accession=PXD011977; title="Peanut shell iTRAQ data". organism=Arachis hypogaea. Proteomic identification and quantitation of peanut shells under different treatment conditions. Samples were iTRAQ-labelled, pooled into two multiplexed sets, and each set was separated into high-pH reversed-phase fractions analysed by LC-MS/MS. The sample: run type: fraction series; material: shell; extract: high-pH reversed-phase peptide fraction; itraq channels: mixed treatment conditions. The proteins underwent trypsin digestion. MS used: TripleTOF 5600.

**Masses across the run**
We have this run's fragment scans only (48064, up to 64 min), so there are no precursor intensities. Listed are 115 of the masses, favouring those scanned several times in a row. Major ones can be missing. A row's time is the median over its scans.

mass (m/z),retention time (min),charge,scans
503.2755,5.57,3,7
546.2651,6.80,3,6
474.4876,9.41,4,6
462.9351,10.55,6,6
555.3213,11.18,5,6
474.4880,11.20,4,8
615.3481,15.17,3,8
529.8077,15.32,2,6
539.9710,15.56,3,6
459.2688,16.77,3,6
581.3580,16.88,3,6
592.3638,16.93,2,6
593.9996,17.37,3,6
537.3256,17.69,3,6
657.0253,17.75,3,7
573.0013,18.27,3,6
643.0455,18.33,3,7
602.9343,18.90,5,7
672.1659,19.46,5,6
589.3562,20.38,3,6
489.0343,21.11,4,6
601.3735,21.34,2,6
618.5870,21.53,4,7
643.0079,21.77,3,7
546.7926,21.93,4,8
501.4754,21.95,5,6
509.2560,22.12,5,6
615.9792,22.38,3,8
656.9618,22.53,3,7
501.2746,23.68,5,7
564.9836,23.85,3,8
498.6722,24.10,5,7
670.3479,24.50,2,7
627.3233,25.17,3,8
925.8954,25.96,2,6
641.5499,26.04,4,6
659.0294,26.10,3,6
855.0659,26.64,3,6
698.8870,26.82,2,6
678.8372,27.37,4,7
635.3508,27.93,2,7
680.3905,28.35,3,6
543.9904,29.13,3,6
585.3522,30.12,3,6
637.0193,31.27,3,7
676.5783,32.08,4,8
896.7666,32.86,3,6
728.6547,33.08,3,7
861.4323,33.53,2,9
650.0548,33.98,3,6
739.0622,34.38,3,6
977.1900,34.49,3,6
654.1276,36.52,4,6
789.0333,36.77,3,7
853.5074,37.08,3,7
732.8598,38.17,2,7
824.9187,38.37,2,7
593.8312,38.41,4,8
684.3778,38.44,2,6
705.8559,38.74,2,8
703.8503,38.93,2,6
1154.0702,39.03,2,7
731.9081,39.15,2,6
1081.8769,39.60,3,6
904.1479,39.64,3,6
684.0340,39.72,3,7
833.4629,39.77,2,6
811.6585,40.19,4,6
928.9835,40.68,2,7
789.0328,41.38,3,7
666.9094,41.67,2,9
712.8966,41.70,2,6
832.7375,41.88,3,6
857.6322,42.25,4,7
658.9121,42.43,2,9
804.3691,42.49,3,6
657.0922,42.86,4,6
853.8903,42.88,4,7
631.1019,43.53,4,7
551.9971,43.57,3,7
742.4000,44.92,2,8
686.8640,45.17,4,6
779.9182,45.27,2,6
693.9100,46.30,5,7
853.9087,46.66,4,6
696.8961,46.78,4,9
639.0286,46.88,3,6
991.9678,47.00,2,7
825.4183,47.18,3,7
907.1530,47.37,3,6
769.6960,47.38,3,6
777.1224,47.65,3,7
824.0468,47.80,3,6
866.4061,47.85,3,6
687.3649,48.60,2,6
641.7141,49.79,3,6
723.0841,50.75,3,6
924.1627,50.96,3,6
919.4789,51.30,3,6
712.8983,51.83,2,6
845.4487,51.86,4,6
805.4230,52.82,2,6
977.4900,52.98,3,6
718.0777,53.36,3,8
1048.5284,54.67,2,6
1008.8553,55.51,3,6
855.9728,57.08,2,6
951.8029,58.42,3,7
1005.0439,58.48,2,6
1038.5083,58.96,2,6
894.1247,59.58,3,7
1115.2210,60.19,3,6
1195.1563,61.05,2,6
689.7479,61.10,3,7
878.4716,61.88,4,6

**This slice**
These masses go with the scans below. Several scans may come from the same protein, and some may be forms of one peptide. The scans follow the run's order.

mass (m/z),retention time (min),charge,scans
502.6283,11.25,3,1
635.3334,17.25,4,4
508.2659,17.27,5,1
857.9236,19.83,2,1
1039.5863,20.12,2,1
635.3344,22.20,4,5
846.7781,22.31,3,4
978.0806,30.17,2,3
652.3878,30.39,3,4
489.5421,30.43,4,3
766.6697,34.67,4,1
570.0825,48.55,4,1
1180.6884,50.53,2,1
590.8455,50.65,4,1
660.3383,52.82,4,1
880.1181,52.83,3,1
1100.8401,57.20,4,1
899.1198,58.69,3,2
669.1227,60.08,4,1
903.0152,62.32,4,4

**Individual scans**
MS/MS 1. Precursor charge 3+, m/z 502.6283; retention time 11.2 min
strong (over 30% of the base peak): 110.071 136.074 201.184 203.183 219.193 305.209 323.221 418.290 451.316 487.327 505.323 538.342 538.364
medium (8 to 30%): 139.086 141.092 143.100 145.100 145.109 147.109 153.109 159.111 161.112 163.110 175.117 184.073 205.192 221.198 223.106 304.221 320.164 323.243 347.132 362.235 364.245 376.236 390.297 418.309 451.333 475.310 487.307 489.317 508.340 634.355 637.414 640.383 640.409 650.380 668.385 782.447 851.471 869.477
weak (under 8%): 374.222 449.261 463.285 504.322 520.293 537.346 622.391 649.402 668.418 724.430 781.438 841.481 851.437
ID: (itraq8)-ISYNSVSK(itraq8) (prob. 0.95)
Protein: Legume lectin domain-containing protein (Ahy_A07g036498, A0A445CGD5)
Marked peaks:
136.074 → Y immonium
305.209 → tag ion
390.297 → a1
418.290 → b1
451.316 → y1
487.327 → b2-H2O
505.323 → b2
538.342 → y2
637.414 → y3
640.409 → a3
650.380 → b3-H2O
668.385 → b3
724.430 → y4
782.447 → b4
851.471 → b5-H2O
869.477 → b5

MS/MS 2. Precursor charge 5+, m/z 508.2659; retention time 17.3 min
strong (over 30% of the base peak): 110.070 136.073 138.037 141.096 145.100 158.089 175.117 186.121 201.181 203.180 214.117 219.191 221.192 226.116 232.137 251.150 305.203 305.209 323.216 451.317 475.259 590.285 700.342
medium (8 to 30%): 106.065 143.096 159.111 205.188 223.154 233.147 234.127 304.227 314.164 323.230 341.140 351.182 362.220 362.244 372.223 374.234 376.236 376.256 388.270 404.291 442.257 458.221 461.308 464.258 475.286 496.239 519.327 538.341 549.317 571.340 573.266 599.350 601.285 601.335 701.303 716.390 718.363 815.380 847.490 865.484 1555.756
ID: (itraq8)-NVLHLTNVDQNGLPQN(deam)GSVGR (prob. 0.40); alternatively other (prob. 0.60)
Protein: Legume lectin domain-containing protein (Ahy_A07g036498, A0A445CGD5), if the peptide is right
Marked peaks:
110.070 → H immonium
158.089 → y1-NH3
175.117 → y1
232.137 → y2
305.209 → tag ion
341.140 → int(PQN(deam))
475.259 → y5
573.266 → y6-NH3
590.285 → y6
700.342 → y7-H2O
701.303 → y7-NH3
815.380 → y8
1555.756 → y15

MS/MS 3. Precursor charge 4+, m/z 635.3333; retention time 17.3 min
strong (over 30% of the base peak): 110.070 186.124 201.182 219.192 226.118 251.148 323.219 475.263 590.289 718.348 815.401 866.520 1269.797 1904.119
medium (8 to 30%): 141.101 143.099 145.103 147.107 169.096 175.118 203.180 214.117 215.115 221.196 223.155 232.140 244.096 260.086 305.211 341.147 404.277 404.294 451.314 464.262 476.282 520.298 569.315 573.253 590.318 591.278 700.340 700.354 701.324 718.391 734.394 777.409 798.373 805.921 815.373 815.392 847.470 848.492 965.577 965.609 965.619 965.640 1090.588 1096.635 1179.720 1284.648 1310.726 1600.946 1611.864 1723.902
ID: (itraq8)-NVLHLTNVDQN(deam)GLPQN(deam)GSVGR (prob. 0.85); alternatively (itraq8)-NVLHLTNVDQ(deam)NGLPQN(deam)GSVGR (prob. 0.05)
The fragments leave the site open.
Protein: Legume lectin domain-containing protein (Ahy_A07g036498, A0A445CGD5)
Marked peaks under the best match:
110.070 → H immonium
175.118 → y1
215.115 → y2-NH3
232.140 → y2
260.086 → int(N(deam)GS)
305.211 → tag ion
341.147 → int(PQN(deam))
475.263 → y5
573.253 → y6-NH3
590.289 → y6
700.340 → y7-H2O
701.324 → y7-NH3
718.348 → y7
777.409 → b11++
798.373 → y8-NH3
805.921 → b12++
815.401 → y8
965.577 → b6-NH3
1096.635 → b7
1310.726 → b9
1723.902 → b13

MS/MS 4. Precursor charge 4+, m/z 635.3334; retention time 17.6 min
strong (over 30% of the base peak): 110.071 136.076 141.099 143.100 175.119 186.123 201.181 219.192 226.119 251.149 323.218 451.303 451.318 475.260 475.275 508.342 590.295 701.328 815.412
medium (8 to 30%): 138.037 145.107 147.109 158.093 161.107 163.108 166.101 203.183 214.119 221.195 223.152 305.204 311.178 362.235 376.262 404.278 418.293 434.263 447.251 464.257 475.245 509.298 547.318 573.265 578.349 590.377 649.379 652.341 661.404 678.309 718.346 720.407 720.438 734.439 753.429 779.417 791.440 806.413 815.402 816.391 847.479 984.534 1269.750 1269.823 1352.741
ID: (itraq8)-NVLHLTNVDQN(deam)GLPQN(deam)GSVGR (prob. 0.25); alternatively (itraq8)-N(deam)VLHLTNVDQNGLPQN(deam)GSVGR (prob. 0.20); alternatively (itraq8)-NVLHLTN(deam)VDQNGLPQN(deam)GSVGR (prob. 0.10); alternatively other (prob. 0.45)
The fragments leave the site open.
Protein: Legume lectin domain-containing protein (Ahy_A07g036498, A0A445CGD5), if the peptide is right
Marked peaks under the best match:
110.071 → H immonium
158.093 → y1-NH3
175.119 → y1
475.260 → y5
573.265 → y6-NH3
590.295 → y6
701.328 → y7-NH3
718.346 → y7
815.402 → y8

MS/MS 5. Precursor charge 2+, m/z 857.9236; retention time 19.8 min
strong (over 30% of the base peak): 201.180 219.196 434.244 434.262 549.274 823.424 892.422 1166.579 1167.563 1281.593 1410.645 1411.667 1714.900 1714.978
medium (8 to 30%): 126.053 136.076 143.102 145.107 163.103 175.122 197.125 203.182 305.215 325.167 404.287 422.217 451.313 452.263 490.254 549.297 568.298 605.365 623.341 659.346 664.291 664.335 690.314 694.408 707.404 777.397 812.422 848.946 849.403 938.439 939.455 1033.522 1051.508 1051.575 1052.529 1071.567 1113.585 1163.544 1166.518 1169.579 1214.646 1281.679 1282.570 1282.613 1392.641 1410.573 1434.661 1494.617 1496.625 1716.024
ID: (itraq8)-EN(deam)DLDEAALYTR (prob. 0.90)
Protein: Pentatricopeptide repeat-containing protein (Ahy_A08g038007, A0A445BSL7)
Marked peaks:
136.076 → Y immonium
175.122 → y1
305.215 → tag ion
434.262 → b1
549.274 → b2
623.341 → y5
777.397 → b4
823.424 → y7
849.403 → parent-NH3++
892.422 → b5
1033.522 → y9-H2O
1163.544 → b8
1166.579 → y10
1281.593 → y11

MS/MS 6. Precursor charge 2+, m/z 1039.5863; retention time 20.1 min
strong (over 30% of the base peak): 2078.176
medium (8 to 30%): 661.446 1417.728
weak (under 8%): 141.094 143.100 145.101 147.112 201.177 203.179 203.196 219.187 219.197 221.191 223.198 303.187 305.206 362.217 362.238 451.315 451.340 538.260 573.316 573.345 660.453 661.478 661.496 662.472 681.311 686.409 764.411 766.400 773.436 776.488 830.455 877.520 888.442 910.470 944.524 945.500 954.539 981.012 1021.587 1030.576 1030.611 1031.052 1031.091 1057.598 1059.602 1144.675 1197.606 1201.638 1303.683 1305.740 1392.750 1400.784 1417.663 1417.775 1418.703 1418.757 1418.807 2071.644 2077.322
ID: (itraq8)-GPNLSGNISGTDPLK(itraq8) (prob. 0.99)
Protein: Metalloenzyme domain-containing protein (Ahy_A04g017392, A0A445DAV0)
Marked peaks:
362.238 → b1
451.315 → y1
573.316 → b3
661.446 → y3
686.409 → b4
773.436 → b5
776.488 → y4
830.455 → b6
877.520 → y5
944.524 → b7
1021.587 → y7
1030.576 → parent-H2O++
1031.091 → parent-NH3++
1057.598 → b8
1201.638 → b10
1305.740 → y10
1392.750 → y11
1417.728 → b12

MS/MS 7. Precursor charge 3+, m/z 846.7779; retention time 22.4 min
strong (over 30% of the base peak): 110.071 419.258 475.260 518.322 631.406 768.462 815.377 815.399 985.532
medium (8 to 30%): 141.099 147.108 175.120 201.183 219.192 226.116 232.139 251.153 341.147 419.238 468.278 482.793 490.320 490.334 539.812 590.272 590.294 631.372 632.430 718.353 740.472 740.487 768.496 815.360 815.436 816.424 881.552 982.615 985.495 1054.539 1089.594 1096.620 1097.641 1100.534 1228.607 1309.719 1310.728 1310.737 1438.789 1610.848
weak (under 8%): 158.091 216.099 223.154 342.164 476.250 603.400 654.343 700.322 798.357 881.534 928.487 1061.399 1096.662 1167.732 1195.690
Same neutral mass as scan 3, in a different charge state, but 5 min later. The peaks in common include scan 3's b9, y1, y2, y5, y6, y7 and y8.
ID: (itraq8)-NVLHLTNVDQN(deam)GLPQN(deam)GSVGR (prob. 0.98)
Protein: Legume lectin domain-containing protein (Ahy_A07g036498, A0A445CGD5)
Marked peaks:
110.071 → H immonium
158.091 → y1-NH3
175.120 → y1
216.099 → int(TN)
223.154 → int(LH-CO)
232.139 → y2
251.153 → int(LH)
341.147 → int(PQN(deam))
419.258 → b1
475.260 → y5
482.793 → b6-H2O++
490.334 → a2
518.322 → b2
539.812 → b7-H2O++
590.294 → y6
631.406 → b3
718.353 → y7
740.472 → a4
768.462 → b4
815.399 → y8
881.552 → b5
928.487 → y9
982.615 → b6
985.495 → y10
1096.662 → b7
1100.534 → y11
1195.690 → b8
1228.607 → y12
1310.737 → b9
1438.789 → b10
1610.848 → b12

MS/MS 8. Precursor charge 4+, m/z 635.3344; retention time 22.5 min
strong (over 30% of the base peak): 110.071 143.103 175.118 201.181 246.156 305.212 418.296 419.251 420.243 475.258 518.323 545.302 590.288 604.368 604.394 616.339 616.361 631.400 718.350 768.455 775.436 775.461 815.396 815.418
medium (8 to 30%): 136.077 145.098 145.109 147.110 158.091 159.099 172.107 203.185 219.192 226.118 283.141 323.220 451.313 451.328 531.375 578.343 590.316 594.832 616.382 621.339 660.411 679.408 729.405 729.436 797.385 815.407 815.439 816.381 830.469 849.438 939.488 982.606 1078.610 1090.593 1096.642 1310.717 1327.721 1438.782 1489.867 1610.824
The same neutral mass as scan 7, in a different charge state and at about the same time. Shared peaks include scan 7's b9, b10, b12, y1, y5, y6, y7 and y8.
ID: (itraq8)-NVLHLTNVDQN(deam)GLPQN(deam)GSVGR (prob. 0.80); alternatively (itraq8)-NVLHLTNVDQNGLPQN(deam)GSVGR at M+1 (prob. 0.05); alternatively other (prob. 0.15)
The 1 Da shift has two readings: isotope or deamidation.
Protein: Legume lectin domain-containing protein (Ahy_A07g036498, A0A445CGD5)
Marked peaks under the best match:
110.071 → H immonium
158.091 → y1-NH3
175.118 → y1
305.212 → tag ion
419.251 → b1
475.258 → y5
518.323 → b2
590.288 → y6
631.400 → b3
718.350 → y7
768.455 → b4
797.385 → y8-H2O
815.396 → y8
982.606 → b6
1078.610 → b7-H2O
1096.642 → b7
1310.717 → b9
1438.782 → b10
1610.824 → b12

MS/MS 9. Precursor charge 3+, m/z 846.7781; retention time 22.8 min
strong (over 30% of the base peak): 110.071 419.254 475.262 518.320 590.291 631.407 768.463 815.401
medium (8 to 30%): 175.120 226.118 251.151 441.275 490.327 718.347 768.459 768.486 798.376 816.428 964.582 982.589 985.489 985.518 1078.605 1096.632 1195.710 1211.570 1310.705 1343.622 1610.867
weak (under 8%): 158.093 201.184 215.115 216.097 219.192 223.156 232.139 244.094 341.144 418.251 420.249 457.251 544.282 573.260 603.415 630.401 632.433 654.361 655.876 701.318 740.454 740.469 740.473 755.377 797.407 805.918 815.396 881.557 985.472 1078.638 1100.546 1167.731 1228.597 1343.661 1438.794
Same precursor as scan 7 and at about the same time. Recurring here: that scan's y1, y2, y5, y6, y7, y8, y11 and y12.
ID: (itraq8)-NVLHLTNVDQN(deam)GLPQN(deam)GSVGR (prob. 0.99)
Protein: Legume lectin domain-containing protein (Ahy_A07g036498, A0A445CGD5)
Marked peaks:
110.071 → H immonium
158.093 → y1-NH3
175.120 → y1
215.115 → y2-NH3
216.097 → int(TN)
223.156 → int(LH-CO)
226.118 → int(PQ)
232.139 → y2
244.094 → int(DQ)
251.151 → int(LH)
341.144 → int(PQN(deam))
419.254 → b1
441.275 → b5++
457.251 → y5-H2O
475.262 → y5
490.327 → a2
518.320 → b2
573.260 → y6-NH3
590.291 → y6
603.415 → a3
631.407 → b3
655.876 → b9++
701.318 → y7-NH3
718.347 → y7
740.473 → a4
768.463 → b4
797.407 → b12-NH3++
798.376 → y8-NH3
805.918 → b12++
815.401 → y8
881.557 → b5
964.582 → b6-H2O
982.589 → b6
985.518 → y10
1078.638 → b7-H2O
1096.632 → b7
1100.546 → y11
1195.710 → b8
1211.570 → y12-NH3
1228.597 → y12
1343.622 → y13
1438.794 → b10
1610.867 → b12

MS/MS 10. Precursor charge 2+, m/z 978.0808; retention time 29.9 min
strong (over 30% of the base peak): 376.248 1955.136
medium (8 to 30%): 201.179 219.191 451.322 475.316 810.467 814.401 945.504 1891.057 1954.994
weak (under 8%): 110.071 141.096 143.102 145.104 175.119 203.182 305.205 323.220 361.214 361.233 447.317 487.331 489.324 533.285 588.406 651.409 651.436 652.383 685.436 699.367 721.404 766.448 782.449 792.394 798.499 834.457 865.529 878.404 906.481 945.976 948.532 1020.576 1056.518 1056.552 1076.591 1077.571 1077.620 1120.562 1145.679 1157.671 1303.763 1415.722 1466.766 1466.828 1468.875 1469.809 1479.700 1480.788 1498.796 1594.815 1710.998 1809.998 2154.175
ID: (itraq8)-ALYSAPIHIFSK(itraq8) (prob. 0.98)
Protein: Legume lectin domain-containing protein (Ahy_A07g036498, A0A445CGD5)
Marked peaks:
110.071 → H immonium
376.248 → b1
451.322 → y1
489.324 → b2
652.383 → y9++
798.499 → y4
810.467 → b5
1145.679 → y7
1157.671 → b8
1303.763 → y9
1466.828 → y10

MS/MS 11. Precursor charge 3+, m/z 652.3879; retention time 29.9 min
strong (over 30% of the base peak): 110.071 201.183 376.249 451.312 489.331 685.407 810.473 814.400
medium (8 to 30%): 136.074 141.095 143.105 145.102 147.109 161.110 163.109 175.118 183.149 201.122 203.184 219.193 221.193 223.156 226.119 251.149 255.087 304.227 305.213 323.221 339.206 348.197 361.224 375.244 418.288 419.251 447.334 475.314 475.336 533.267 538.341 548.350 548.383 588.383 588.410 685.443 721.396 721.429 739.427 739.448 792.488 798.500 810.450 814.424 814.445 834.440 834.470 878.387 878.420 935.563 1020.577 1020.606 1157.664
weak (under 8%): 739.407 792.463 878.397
The same neutral mass as scan 10, at another charge and at about the same time. The peaks in common include scan 10's b1, b2, b5, b8, y1 and y4.
ID: (itraq8)-ALYSAPIHIFSK(itraq8) (prob. 0.99)
Protein: Legume lectin domain-containing protein (Ahy_A07g036498, A0A445CGD5)
Marked peaks:
110.071 → H immonium
136.074 → Y immonium
305.213 → tag ion
376.249 → b1
451.312 → y1
489.331 → b2
538.341 → y2
685.407 → y3
721.429 → b4-H2O
739.427 → b4
792.463 → b5-H2O
798.500 → y4
810.473 → b5
935.563 → y5
1020.606 → b7
1157.664 → b8

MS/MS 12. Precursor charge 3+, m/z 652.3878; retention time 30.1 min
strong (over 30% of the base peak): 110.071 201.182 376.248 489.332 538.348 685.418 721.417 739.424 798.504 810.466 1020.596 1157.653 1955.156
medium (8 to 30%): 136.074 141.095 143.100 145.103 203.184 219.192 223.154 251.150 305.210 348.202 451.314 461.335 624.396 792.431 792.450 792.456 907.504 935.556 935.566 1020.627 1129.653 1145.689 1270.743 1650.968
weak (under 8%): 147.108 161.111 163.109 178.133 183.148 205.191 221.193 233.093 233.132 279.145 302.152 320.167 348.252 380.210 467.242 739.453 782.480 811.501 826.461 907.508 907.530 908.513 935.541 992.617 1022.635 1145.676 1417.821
The same precursor as scan 11 and at about the same time. Shared peaks include that scan's b5, b7, b8, y1, y2, y3, y4 and y5.
ID: (itraq8)-ALYSAPIHIFSK(itraq8) (prob. 0.99)
Protein: Legume lectin domain-containing protein (Ahy_A07g036498, A0A445CGD5)
Marked peaks:
110.071 → H immonium
136.074 → Y immonium
223.154 → int(IH-CO)
251.150 → int(IH)
305.210 → tag ion
348.202 → int(PIH)
348.252 → a1
376.248 → b1
451.314 → y1
461.335 → a2
489.332 → b2
538.348 → y2
624.396 → a3
685.418 → y3
721.417 → b4-H2O
739.424 → b4
792.456 → b5-H2O
798.504 → y4
810.466 → b5
907.530 → b6
935.566 → y5
1020.596 → b7
1145.689 → y7
1157.653 → b8
1270.743 → b9
1417.821 → b10
1955.156 → parent

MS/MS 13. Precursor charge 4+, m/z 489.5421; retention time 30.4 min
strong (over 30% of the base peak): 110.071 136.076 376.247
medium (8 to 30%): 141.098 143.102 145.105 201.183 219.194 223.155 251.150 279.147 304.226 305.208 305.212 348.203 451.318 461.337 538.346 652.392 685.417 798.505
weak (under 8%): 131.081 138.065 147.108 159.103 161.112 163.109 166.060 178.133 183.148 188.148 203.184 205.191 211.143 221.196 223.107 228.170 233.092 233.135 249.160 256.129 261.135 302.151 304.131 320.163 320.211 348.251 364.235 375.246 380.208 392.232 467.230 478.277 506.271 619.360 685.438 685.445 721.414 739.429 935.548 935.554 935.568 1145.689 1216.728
The same neutral mass as scan 12, at another charge and at about the same time. The peaks in common include scan 12's b1, b4, y1, y2, y3, y4, y5 and y7.
ID: (itraq8)-ALYSAPIHIFSK(itraq8) (prob. 0.99)
Protein: Legume lectin domain-containing protein (Ahy_A07g036498, A0A445CGD5)
Marked peaks:
110.071 → H immonium
136.076 → Y immonium
183.148 → int(PI-CO)
211.143 → int(PI)
223.155 → int(IH-CO)
251.150 → int(IH)
256.129 → int(SAP)
305.212 → tag ion
348.203 → int(PIH)
348.251 → a1
364.235 → int(IHI)
376.247 → b1
451.318 → y1
461.337 → a2
538.346 → y2
652.392 → b3
685.417 → y3
721.414 → b4-H2O
739.429 → b4
798.505 → y4
935.568 → y5
1145.689 → y7
1216.728 → y8

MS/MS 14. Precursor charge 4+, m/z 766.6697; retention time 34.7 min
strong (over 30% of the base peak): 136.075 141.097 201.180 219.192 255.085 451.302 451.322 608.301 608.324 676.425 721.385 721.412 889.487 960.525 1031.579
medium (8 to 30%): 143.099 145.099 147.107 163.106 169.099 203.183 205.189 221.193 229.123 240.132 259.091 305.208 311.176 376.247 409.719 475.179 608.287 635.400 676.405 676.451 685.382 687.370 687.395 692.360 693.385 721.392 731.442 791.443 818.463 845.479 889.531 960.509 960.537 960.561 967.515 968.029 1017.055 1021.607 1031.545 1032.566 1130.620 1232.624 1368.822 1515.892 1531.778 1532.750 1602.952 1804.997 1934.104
ID: (itraq8)-STDLPAAAVEDSSFVEAWK(itraq8)K(itraq8) (prob. 0.99)
Protein: ATP synthase subunit delta', mitochondrial (DS421_19g648370, A0A6B9V7J1)
Marked peaks:
240.132 → int(PAA)
451.322 → y1
608.324 → b3
635.400 → y5++
676.405 → y6-NH3++
721.412 → b4
818.463 → b5
845.479 → y9++
889.487 → b6
960.525 → b7
967.515 → y11++
1017.055 → y12++
1031.579 → b8
1130.620 → b9
1368.822 → y6
1515.892 → y7
1602.952 → y8
1804.997 → y10

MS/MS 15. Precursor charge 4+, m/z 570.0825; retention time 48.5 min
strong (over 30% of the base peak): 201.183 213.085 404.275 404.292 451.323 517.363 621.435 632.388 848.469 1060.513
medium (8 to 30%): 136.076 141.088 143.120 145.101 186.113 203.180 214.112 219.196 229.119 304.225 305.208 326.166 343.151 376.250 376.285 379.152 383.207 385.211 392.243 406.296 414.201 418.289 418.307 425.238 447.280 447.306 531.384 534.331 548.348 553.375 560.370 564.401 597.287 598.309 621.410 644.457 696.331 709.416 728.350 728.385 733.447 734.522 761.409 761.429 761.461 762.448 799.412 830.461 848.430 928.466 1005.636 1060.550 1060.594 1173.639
ID: (itraq8)-VLDESPDLVGDVIGIK(itraq8) (prob. 0.99)
Protein: Elongation factor-like 1 (Ahy_B01g052461, A0A445API4)
Marked peaks:
376.285 → a1
385.211 → int(DLVG)
404.275 → b1
425.238 → int(PDLV)
451.323 → y1
517.363 → b2
564.401 → y2
597.287 → int(PDLVGD)
621.435 → y3
632.388 → b3
733.447 → a4
734.522 → y4
761.429 → b4
830.461 → b5-H2O
848.469 → b5
1005.636 → y7
1060.550 → b7
1173.639 → b8

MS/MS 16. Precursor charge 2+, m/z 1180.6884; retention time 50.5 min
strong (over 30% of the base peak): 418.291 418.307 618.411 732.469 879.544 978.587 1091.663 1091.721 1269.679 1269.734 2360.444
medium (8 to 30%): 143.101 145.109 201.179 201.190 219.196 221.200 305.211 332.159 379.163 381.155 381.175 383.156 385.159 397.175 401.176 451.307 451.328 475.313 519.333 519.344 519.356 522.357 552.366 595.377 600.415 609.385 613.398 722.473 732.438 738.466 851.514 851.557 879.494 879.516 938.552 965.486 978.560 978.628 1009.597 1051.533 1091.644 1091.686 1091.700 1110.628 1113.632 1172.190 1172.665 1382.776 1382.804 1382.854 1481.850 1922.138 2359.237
ID: (itraq8)-LTVNFVLPYASELSAK(itraq8) (prob. 0.99)
Protein: ATP synthase subunit delta', mitochondrial (DS421_19g648370, A0A6B9V7J1)
Marked peaks:
305.211 → tag ion
332.159 → int(PYA)
418.291 → b1
519.344 → b2
522.357 → y2
609.385 → y3
618.411 → b3
722.473 → y4
732.438 → y11-H2O++
732.469 → b4
851.514 → y5
879.516 → b5
938.552 → y6
978.587 → b6
1009.597 → y7
1091.686 → b7
1172.190 → parent-NH3++
1172.665 → y8
1269.679 → y9
1382.776 → y10
1481.850 → y11

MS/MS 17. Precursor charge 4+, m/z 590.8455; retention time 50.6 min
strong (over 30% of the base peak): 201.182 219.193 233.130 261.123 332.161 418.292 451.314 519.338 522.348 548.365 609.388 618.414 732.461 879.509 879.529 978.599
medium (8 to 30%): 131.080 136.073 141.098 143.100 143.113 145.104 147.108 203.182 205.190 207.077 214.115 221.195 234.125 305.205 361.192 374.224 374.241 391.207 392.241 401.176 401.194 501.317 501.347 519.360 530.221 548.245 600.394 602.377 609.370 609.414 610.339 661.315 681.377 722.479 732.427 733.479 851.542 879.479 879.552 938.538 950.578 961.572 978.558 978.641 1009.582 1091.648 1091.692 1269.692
Same neutral mass as scan 16, in a different charge state and at about the same time. Shared peaks include that scan's b6, b7, y2, y3, y4, y6, y7 and y9.
ID: (itraq8)-LTVNFVLPYASELSAK(itraq8) (prob. 0.99)
Protein: ATP synthase subunit delta', mitochondrial (DS421_19g648370, A0A6B9V7J1)
Marked peaks:
136.073 → Y immonium
233.130 → int(PY-CO)
261.123 → int(PY)
332.161 → int(PYA)
418.292 → b1
451.314 → y1
519.338 → b2
522.348 → y2
600.394 → b3-H2O
609.388 → y3
618.414 → b3
661.315 → int(PYASEL)
722.479 → y4
732.427 → y11-H2O++
732.461 → b4
879.529 → b5
938.538 → y6
961.572 → b6-NH3
978.599 → b6
1009.582 → y7
1091.692 → b7
1269.692 → y9

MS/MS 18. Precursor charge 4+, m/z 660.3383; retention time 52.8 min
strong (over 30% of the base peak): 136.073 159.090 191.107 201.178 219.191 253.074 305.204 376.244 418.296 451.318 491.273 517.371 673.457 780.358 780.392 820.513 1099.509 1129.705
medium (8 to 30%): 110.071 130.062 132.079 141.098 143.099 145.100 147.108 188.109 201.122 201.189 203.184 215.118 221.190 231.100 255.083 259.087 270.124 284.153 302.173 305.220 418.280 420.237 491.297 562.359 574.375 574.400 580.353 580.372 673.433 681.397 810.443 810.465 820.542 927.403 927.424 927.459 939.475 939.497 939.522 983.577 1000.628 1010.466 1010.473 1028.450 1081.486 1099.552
ID: (itraq8)-AN(deam)SSDFTAWTSLIEETEK(itraq8) (prob. 0.99)
Protein: Suppressor of forked domain-containing protein (Ahy_A06g027801, A0A445CPT5)
Marked peaks:
159.090 → W immonium
376.244 → b1
451.318 → y1
491.273 → b2
580.353 → y2
681.397 → y3
780.358 → b5
810.443 → y4
927.424 → b6
939.497 → y5
1010.473 → b7-H2O
1081.486 → b8-H2O
1099.509 → b8

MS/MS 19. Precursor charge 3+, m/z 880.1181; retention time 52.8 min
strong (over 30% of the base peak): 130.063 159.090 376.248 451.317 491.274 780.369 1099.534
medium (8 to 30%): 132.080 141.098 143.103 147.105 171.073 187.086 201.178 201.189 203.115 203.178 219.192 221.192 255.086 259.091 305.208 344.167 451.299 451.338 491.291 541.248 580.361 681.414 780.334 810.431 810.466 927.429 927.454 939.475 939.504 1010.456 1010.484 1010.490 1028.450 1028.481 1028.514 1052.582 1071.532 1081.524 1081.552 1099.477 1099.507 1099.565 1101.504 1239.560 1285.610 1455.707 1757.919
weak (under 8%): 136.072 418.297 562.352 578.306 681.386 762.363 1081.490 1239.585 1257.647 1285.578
The same neutral mass as scan 18, at another charge and at about the same time. Shared peaks include scan 18's b1, b2, b5, b6, b8, y1, y2 and y5.
ID: (itraq8)-AN(deam)SSDFTAWTSLIEETEK(itraq8) (prob. 0.99)
Protein: Suppressor of forked domain-containing protein (Ahy_A06g027801, A0A445CPT5)
Marked peaks:
159.090 → W immonium
259.091 → int(EE)
376.248 → b1
451.317 → y1
491.274 → b2
562.352 → y2-H2O
578.306 → b3
580.361 → y2
681.414 → y3
762.363 → b5-H2O
780.369 → b5
810.466 → y4
927.429 → b6
939.504 → y5
1010.484 → b7-H2O
1028.481 → b7
1052.582 → y6
1071.532 → a8
1081.524 → b8-H2O
1099.534 → b8
1285.610 → b9

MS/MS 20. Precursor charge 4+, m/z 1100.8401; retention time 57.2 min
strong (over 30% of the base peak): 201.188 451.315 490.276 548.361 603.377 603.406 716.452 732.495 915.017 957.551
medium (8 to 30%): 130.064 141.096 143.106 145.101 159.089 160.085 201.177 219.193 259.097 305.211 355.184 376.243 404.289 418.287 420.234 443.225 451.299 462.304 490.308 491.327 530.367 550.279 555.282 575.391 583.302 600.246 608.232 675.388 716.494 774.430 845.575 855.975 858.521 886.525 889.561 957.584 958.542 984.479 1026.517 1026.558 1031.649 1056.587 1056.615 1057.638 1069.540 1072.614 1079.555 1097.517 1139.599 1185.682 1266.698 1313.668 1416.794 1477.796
ID: (itraq8)-ANIPWAVEQNSTTLEWLVQSPPAFHTFGELPAIK(itraq8) (prob. 0.90)
Protein: Cytochrome c oxidase subunit 1 (cox1, A0A8F2YUS0)
Marked peaks:
305.211 → tag ion
376.243 → b1
451.315 → y1
462.304 → a2
550.279 → int(PPAFH)
575.391 → a3
603.377 → b3
732.495 → y4
845.575 → y5
886.525 → b5
915.017 → y14++
957.551 → b6
957.584 → y6-NH3
958.542 → y15++
1031.649 → y7
1056.615 → b7
1416.794 → y10

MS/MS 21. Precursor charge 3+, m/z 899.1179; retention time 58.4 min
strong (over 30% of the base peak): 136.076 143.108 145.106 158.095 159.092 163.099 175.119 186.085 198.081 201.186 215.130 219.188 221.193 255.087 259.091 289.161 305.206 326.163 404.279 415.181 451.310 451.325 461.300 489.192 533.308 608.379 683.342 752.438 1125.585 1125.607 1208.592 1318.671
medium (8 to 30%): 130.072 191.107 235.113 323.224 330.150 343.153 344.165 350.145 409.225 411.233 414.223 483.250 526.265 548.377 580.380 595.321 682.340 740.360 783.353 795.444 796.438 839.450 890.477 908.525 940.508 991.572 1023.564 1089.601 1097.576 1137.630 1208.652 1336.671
ID: (itraq8)-VGFSGSTGQYAQANDILSWSFR (prob. 0.99)
Protein: Legume lectin domain-containing protein (Ahy_A07g036498, A0A445CGD5)
Marked peaks:
136.076 → Y immonium
158.095 → y1-NH3
159.092 → W immonium
175.119 → y1
404.279 → b1
409.225 → y3
461.300 → b2
580.380 → a3
608.379 → b3
682.340 → y5
752.438 → b5
839.450 → b6
890.477 → y7-H2O
940.508 → b7
1125.585 → b9
1208.592 → y10
1318.671 → y11-H2O
1336.671 → y11

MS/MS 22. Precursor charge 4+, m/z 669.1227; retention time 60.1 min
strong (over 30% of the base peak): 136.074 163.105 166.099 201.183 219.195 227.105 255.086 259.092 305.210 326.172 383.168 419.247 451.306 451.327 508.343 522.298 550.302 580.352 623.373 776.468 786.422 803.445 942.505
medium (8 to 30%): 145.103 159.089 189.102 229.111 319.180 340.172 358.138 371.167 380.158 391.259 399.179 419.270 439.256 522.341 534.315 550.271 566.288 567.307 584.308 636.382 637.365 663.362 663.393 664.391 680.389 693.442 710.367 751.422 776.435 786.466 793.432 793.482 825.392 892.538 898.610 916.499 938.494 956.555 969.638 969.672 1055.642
ID: (itraq8)-NMIIVPEM(ox)IGSIIGVYN(deam)GK(itraq8) (prob. 0.70); alternatively other (prob. 0.30)
Protein: Protein FAR1-RELATED SEQUENCE (Ahy_A06g026381, A0A445CKC1), if the peptide is right
Marked peaks:
136.074 → Y immonium
326.172 → int(VPE)
391.259 → a1
439.256 → int(IVPE)
451.327 → y1
508.343 → y2
522.298 → a2
550.302 → b2
623.373 → y3
663.393 → b3
776.468 → b4
786.422 → y4
942.505 → y6

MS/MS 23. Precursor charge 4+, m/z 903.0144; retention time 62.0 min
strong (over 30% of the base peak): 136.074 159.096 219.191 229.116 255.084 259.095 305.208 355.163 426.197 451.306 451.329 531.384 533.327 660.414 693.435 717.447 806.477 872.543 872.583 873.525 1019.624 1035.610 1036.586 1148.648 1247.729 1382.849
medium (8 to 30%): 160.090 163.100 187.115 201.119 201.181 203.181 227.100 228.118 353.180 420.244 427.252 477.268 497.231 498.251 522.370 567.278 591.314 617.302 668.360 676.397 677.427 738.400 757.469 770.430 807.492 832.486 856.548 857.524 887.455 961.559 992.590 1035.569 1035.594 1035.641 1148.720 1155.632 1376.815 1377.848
ID: (itraq8)-DGNPIGATLIGRAFIHSK(itraq8)ELLQGHIVSR at M+1 (prob. 0.20); alternatively (itraq8)-DGNPIGATLIGRAFIHSK(itraq8)ELLQ(deam)GHIVSR (prob. 0.10); alternatively other (prob. 0.70)
The 1 Da shift has two readings: isotope or deamidation.
Protein: Phospholipase D alpha 1 (Ahy_B08g089413, A0A444XXV6), if the peptide is right
Marked peaks under the best match:
420.244 → b1
477.268 → b2
591.314 → b3

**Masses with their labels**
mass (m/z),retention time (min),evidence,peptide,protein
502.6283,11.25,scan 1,(itraq8)-ISYNSVSK(itraq8),Legume lectin domain-containing protein (A0A445CGD5)
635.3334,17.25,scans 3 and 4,(itraq8)-NVLHLTNVDQN(deam)GLPQN(deam)GSVGR (site uncertain),Legume lectin domain-containing protein (A0A445CGD5)
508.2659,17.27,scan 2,(itraq8)-NVLHLTNVDQNGLPQN(deam)GSVGR (only a guess),"Legume lectin domain-containing protein (A0A445CGD5), if the peptide is right"
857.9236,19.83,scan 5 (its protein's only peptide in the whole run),(itraq8)-EN(deam)DLDEAALYTR,Pentatricopeptide repeat-containing protein (A0A445BSL7) (rests on one peptide)
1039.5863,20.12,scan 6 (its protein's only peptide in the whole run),(itraq8)-GPNLSGNISGTDPLK(itraq8),Metalloenzyme domain-containing protein (A0A445DAV0) (rests on one peptide)
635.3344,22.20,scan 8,(itraq8)-NVLHLTNVDQN(deam)GLPQN(deam)GSVGR (uncertain),Legume lectin domain-containing protein (A0A445CGD5)
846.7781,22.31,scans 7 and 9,(itraq8)-NVLHLTNVDQN(deam)GLPQN(deam)GSVGR,Legume lectin domain-containing protein (A0A445CGD5)
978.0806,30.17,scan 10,(itraq8)-ALYSAPIHIFSK(itraq8),Legume lectin domain-containing protein (A0A445CGD5)
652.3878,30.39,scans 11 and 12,(itraq8)-ALYSAPIHIFSK(itraq8),Legume lectin domain-containing protein (A0A445CGD5)
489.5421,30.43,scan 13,(itraq8)-ALYSAPIHIFSK(itraq8),Legume lectin domain-containing protein (A0A445CGD5)
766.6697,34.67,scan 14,(itraq8)-STDLPAAAVEDSSFVEAWK(itraq8)K(itraq8),"ATP synthase subunit delta', mitochondrial (A0A6B9V7J1)"
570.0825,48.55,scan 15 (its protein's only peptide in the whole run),(itraq8)-VLDESPDLVGDVIGIK(itraq8),Elongation factor-like 1 (A0A445API4) (rests on one peptide)
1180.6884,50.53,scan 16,(itraq8)-LTVNFVLPYASELSAK(itraq8),"ATP synthase subunit delta', mitochondrial (A0A6B9V7J1)"
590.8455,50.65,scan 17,(itraq8)-LTVNFVLPYASELSAK(itraq8),"ATP synthase subunit delta', mitochondrial (A0A6B9V7J1)"
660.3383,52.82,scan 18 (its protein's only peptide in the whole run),(itraq8)-AN(deam)SSDFTAWTSLIEETEK(itraq8),Suppressor of forked domain-containing protein (A0A445CPT5) (rests on one peptide)
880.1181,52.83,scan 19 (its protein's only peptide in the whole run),(itraq8)-AN(deam)SSDFTAWTSLIEETEK(itraq8),Suppressor of forked domain-containing protein (A0A445CPT5) (rests on one peptide)
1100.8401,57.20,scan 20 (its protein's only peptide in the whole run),(itraq8)-ANIPWAVEQNSTTLEWLVQSPPAFHTFGELPAIK(itraq8),cox1 (rests on one peptide)
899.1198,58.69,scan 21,(itraq8)-VGFSGSTGQYAQANDILSWSFR,Legume lectin domain-containing protein (A0A445CGD5)
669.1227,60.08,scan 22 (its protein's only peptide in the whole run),(itraq8)-NMIIVPEM(ox)IGSIIGVYN(deam)GK(itraq8) (uncertain),"Protein FAR1-RELATED SEQUENCE (A0A445CKC1), if the peptide is right (rests on one peptide)"
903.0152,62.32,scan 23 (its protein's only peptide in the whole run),(itraq8)-DGNPIGATLIGRAFIHSK(itraq8)ELLQGHIVSR at M+1 (only a guess),"Phospholipase D alpha 1 (A0A444XXV6), if the peptide is right (rests on one peptide)"

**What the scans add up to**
- Scans 1, 3, 7, 8, 9, 10, 11, 12, 13 and 21: 4 peptides of Legume lectin domain-containing protein (Ahy_A07g036498, A0A445CGD5). These scans cover residues 30-62, 170-177 and 209-230 of its 278 residues. Scans 2 and 4 may belong here too.
- Scans 14, 16 and 17: 2 peptides of ATP synthase subunit delta', mitochondrial (DS421_19g648370, A0A6B9V7J1). These scans cover residues 22-41 and 70-85 of its 200 residues.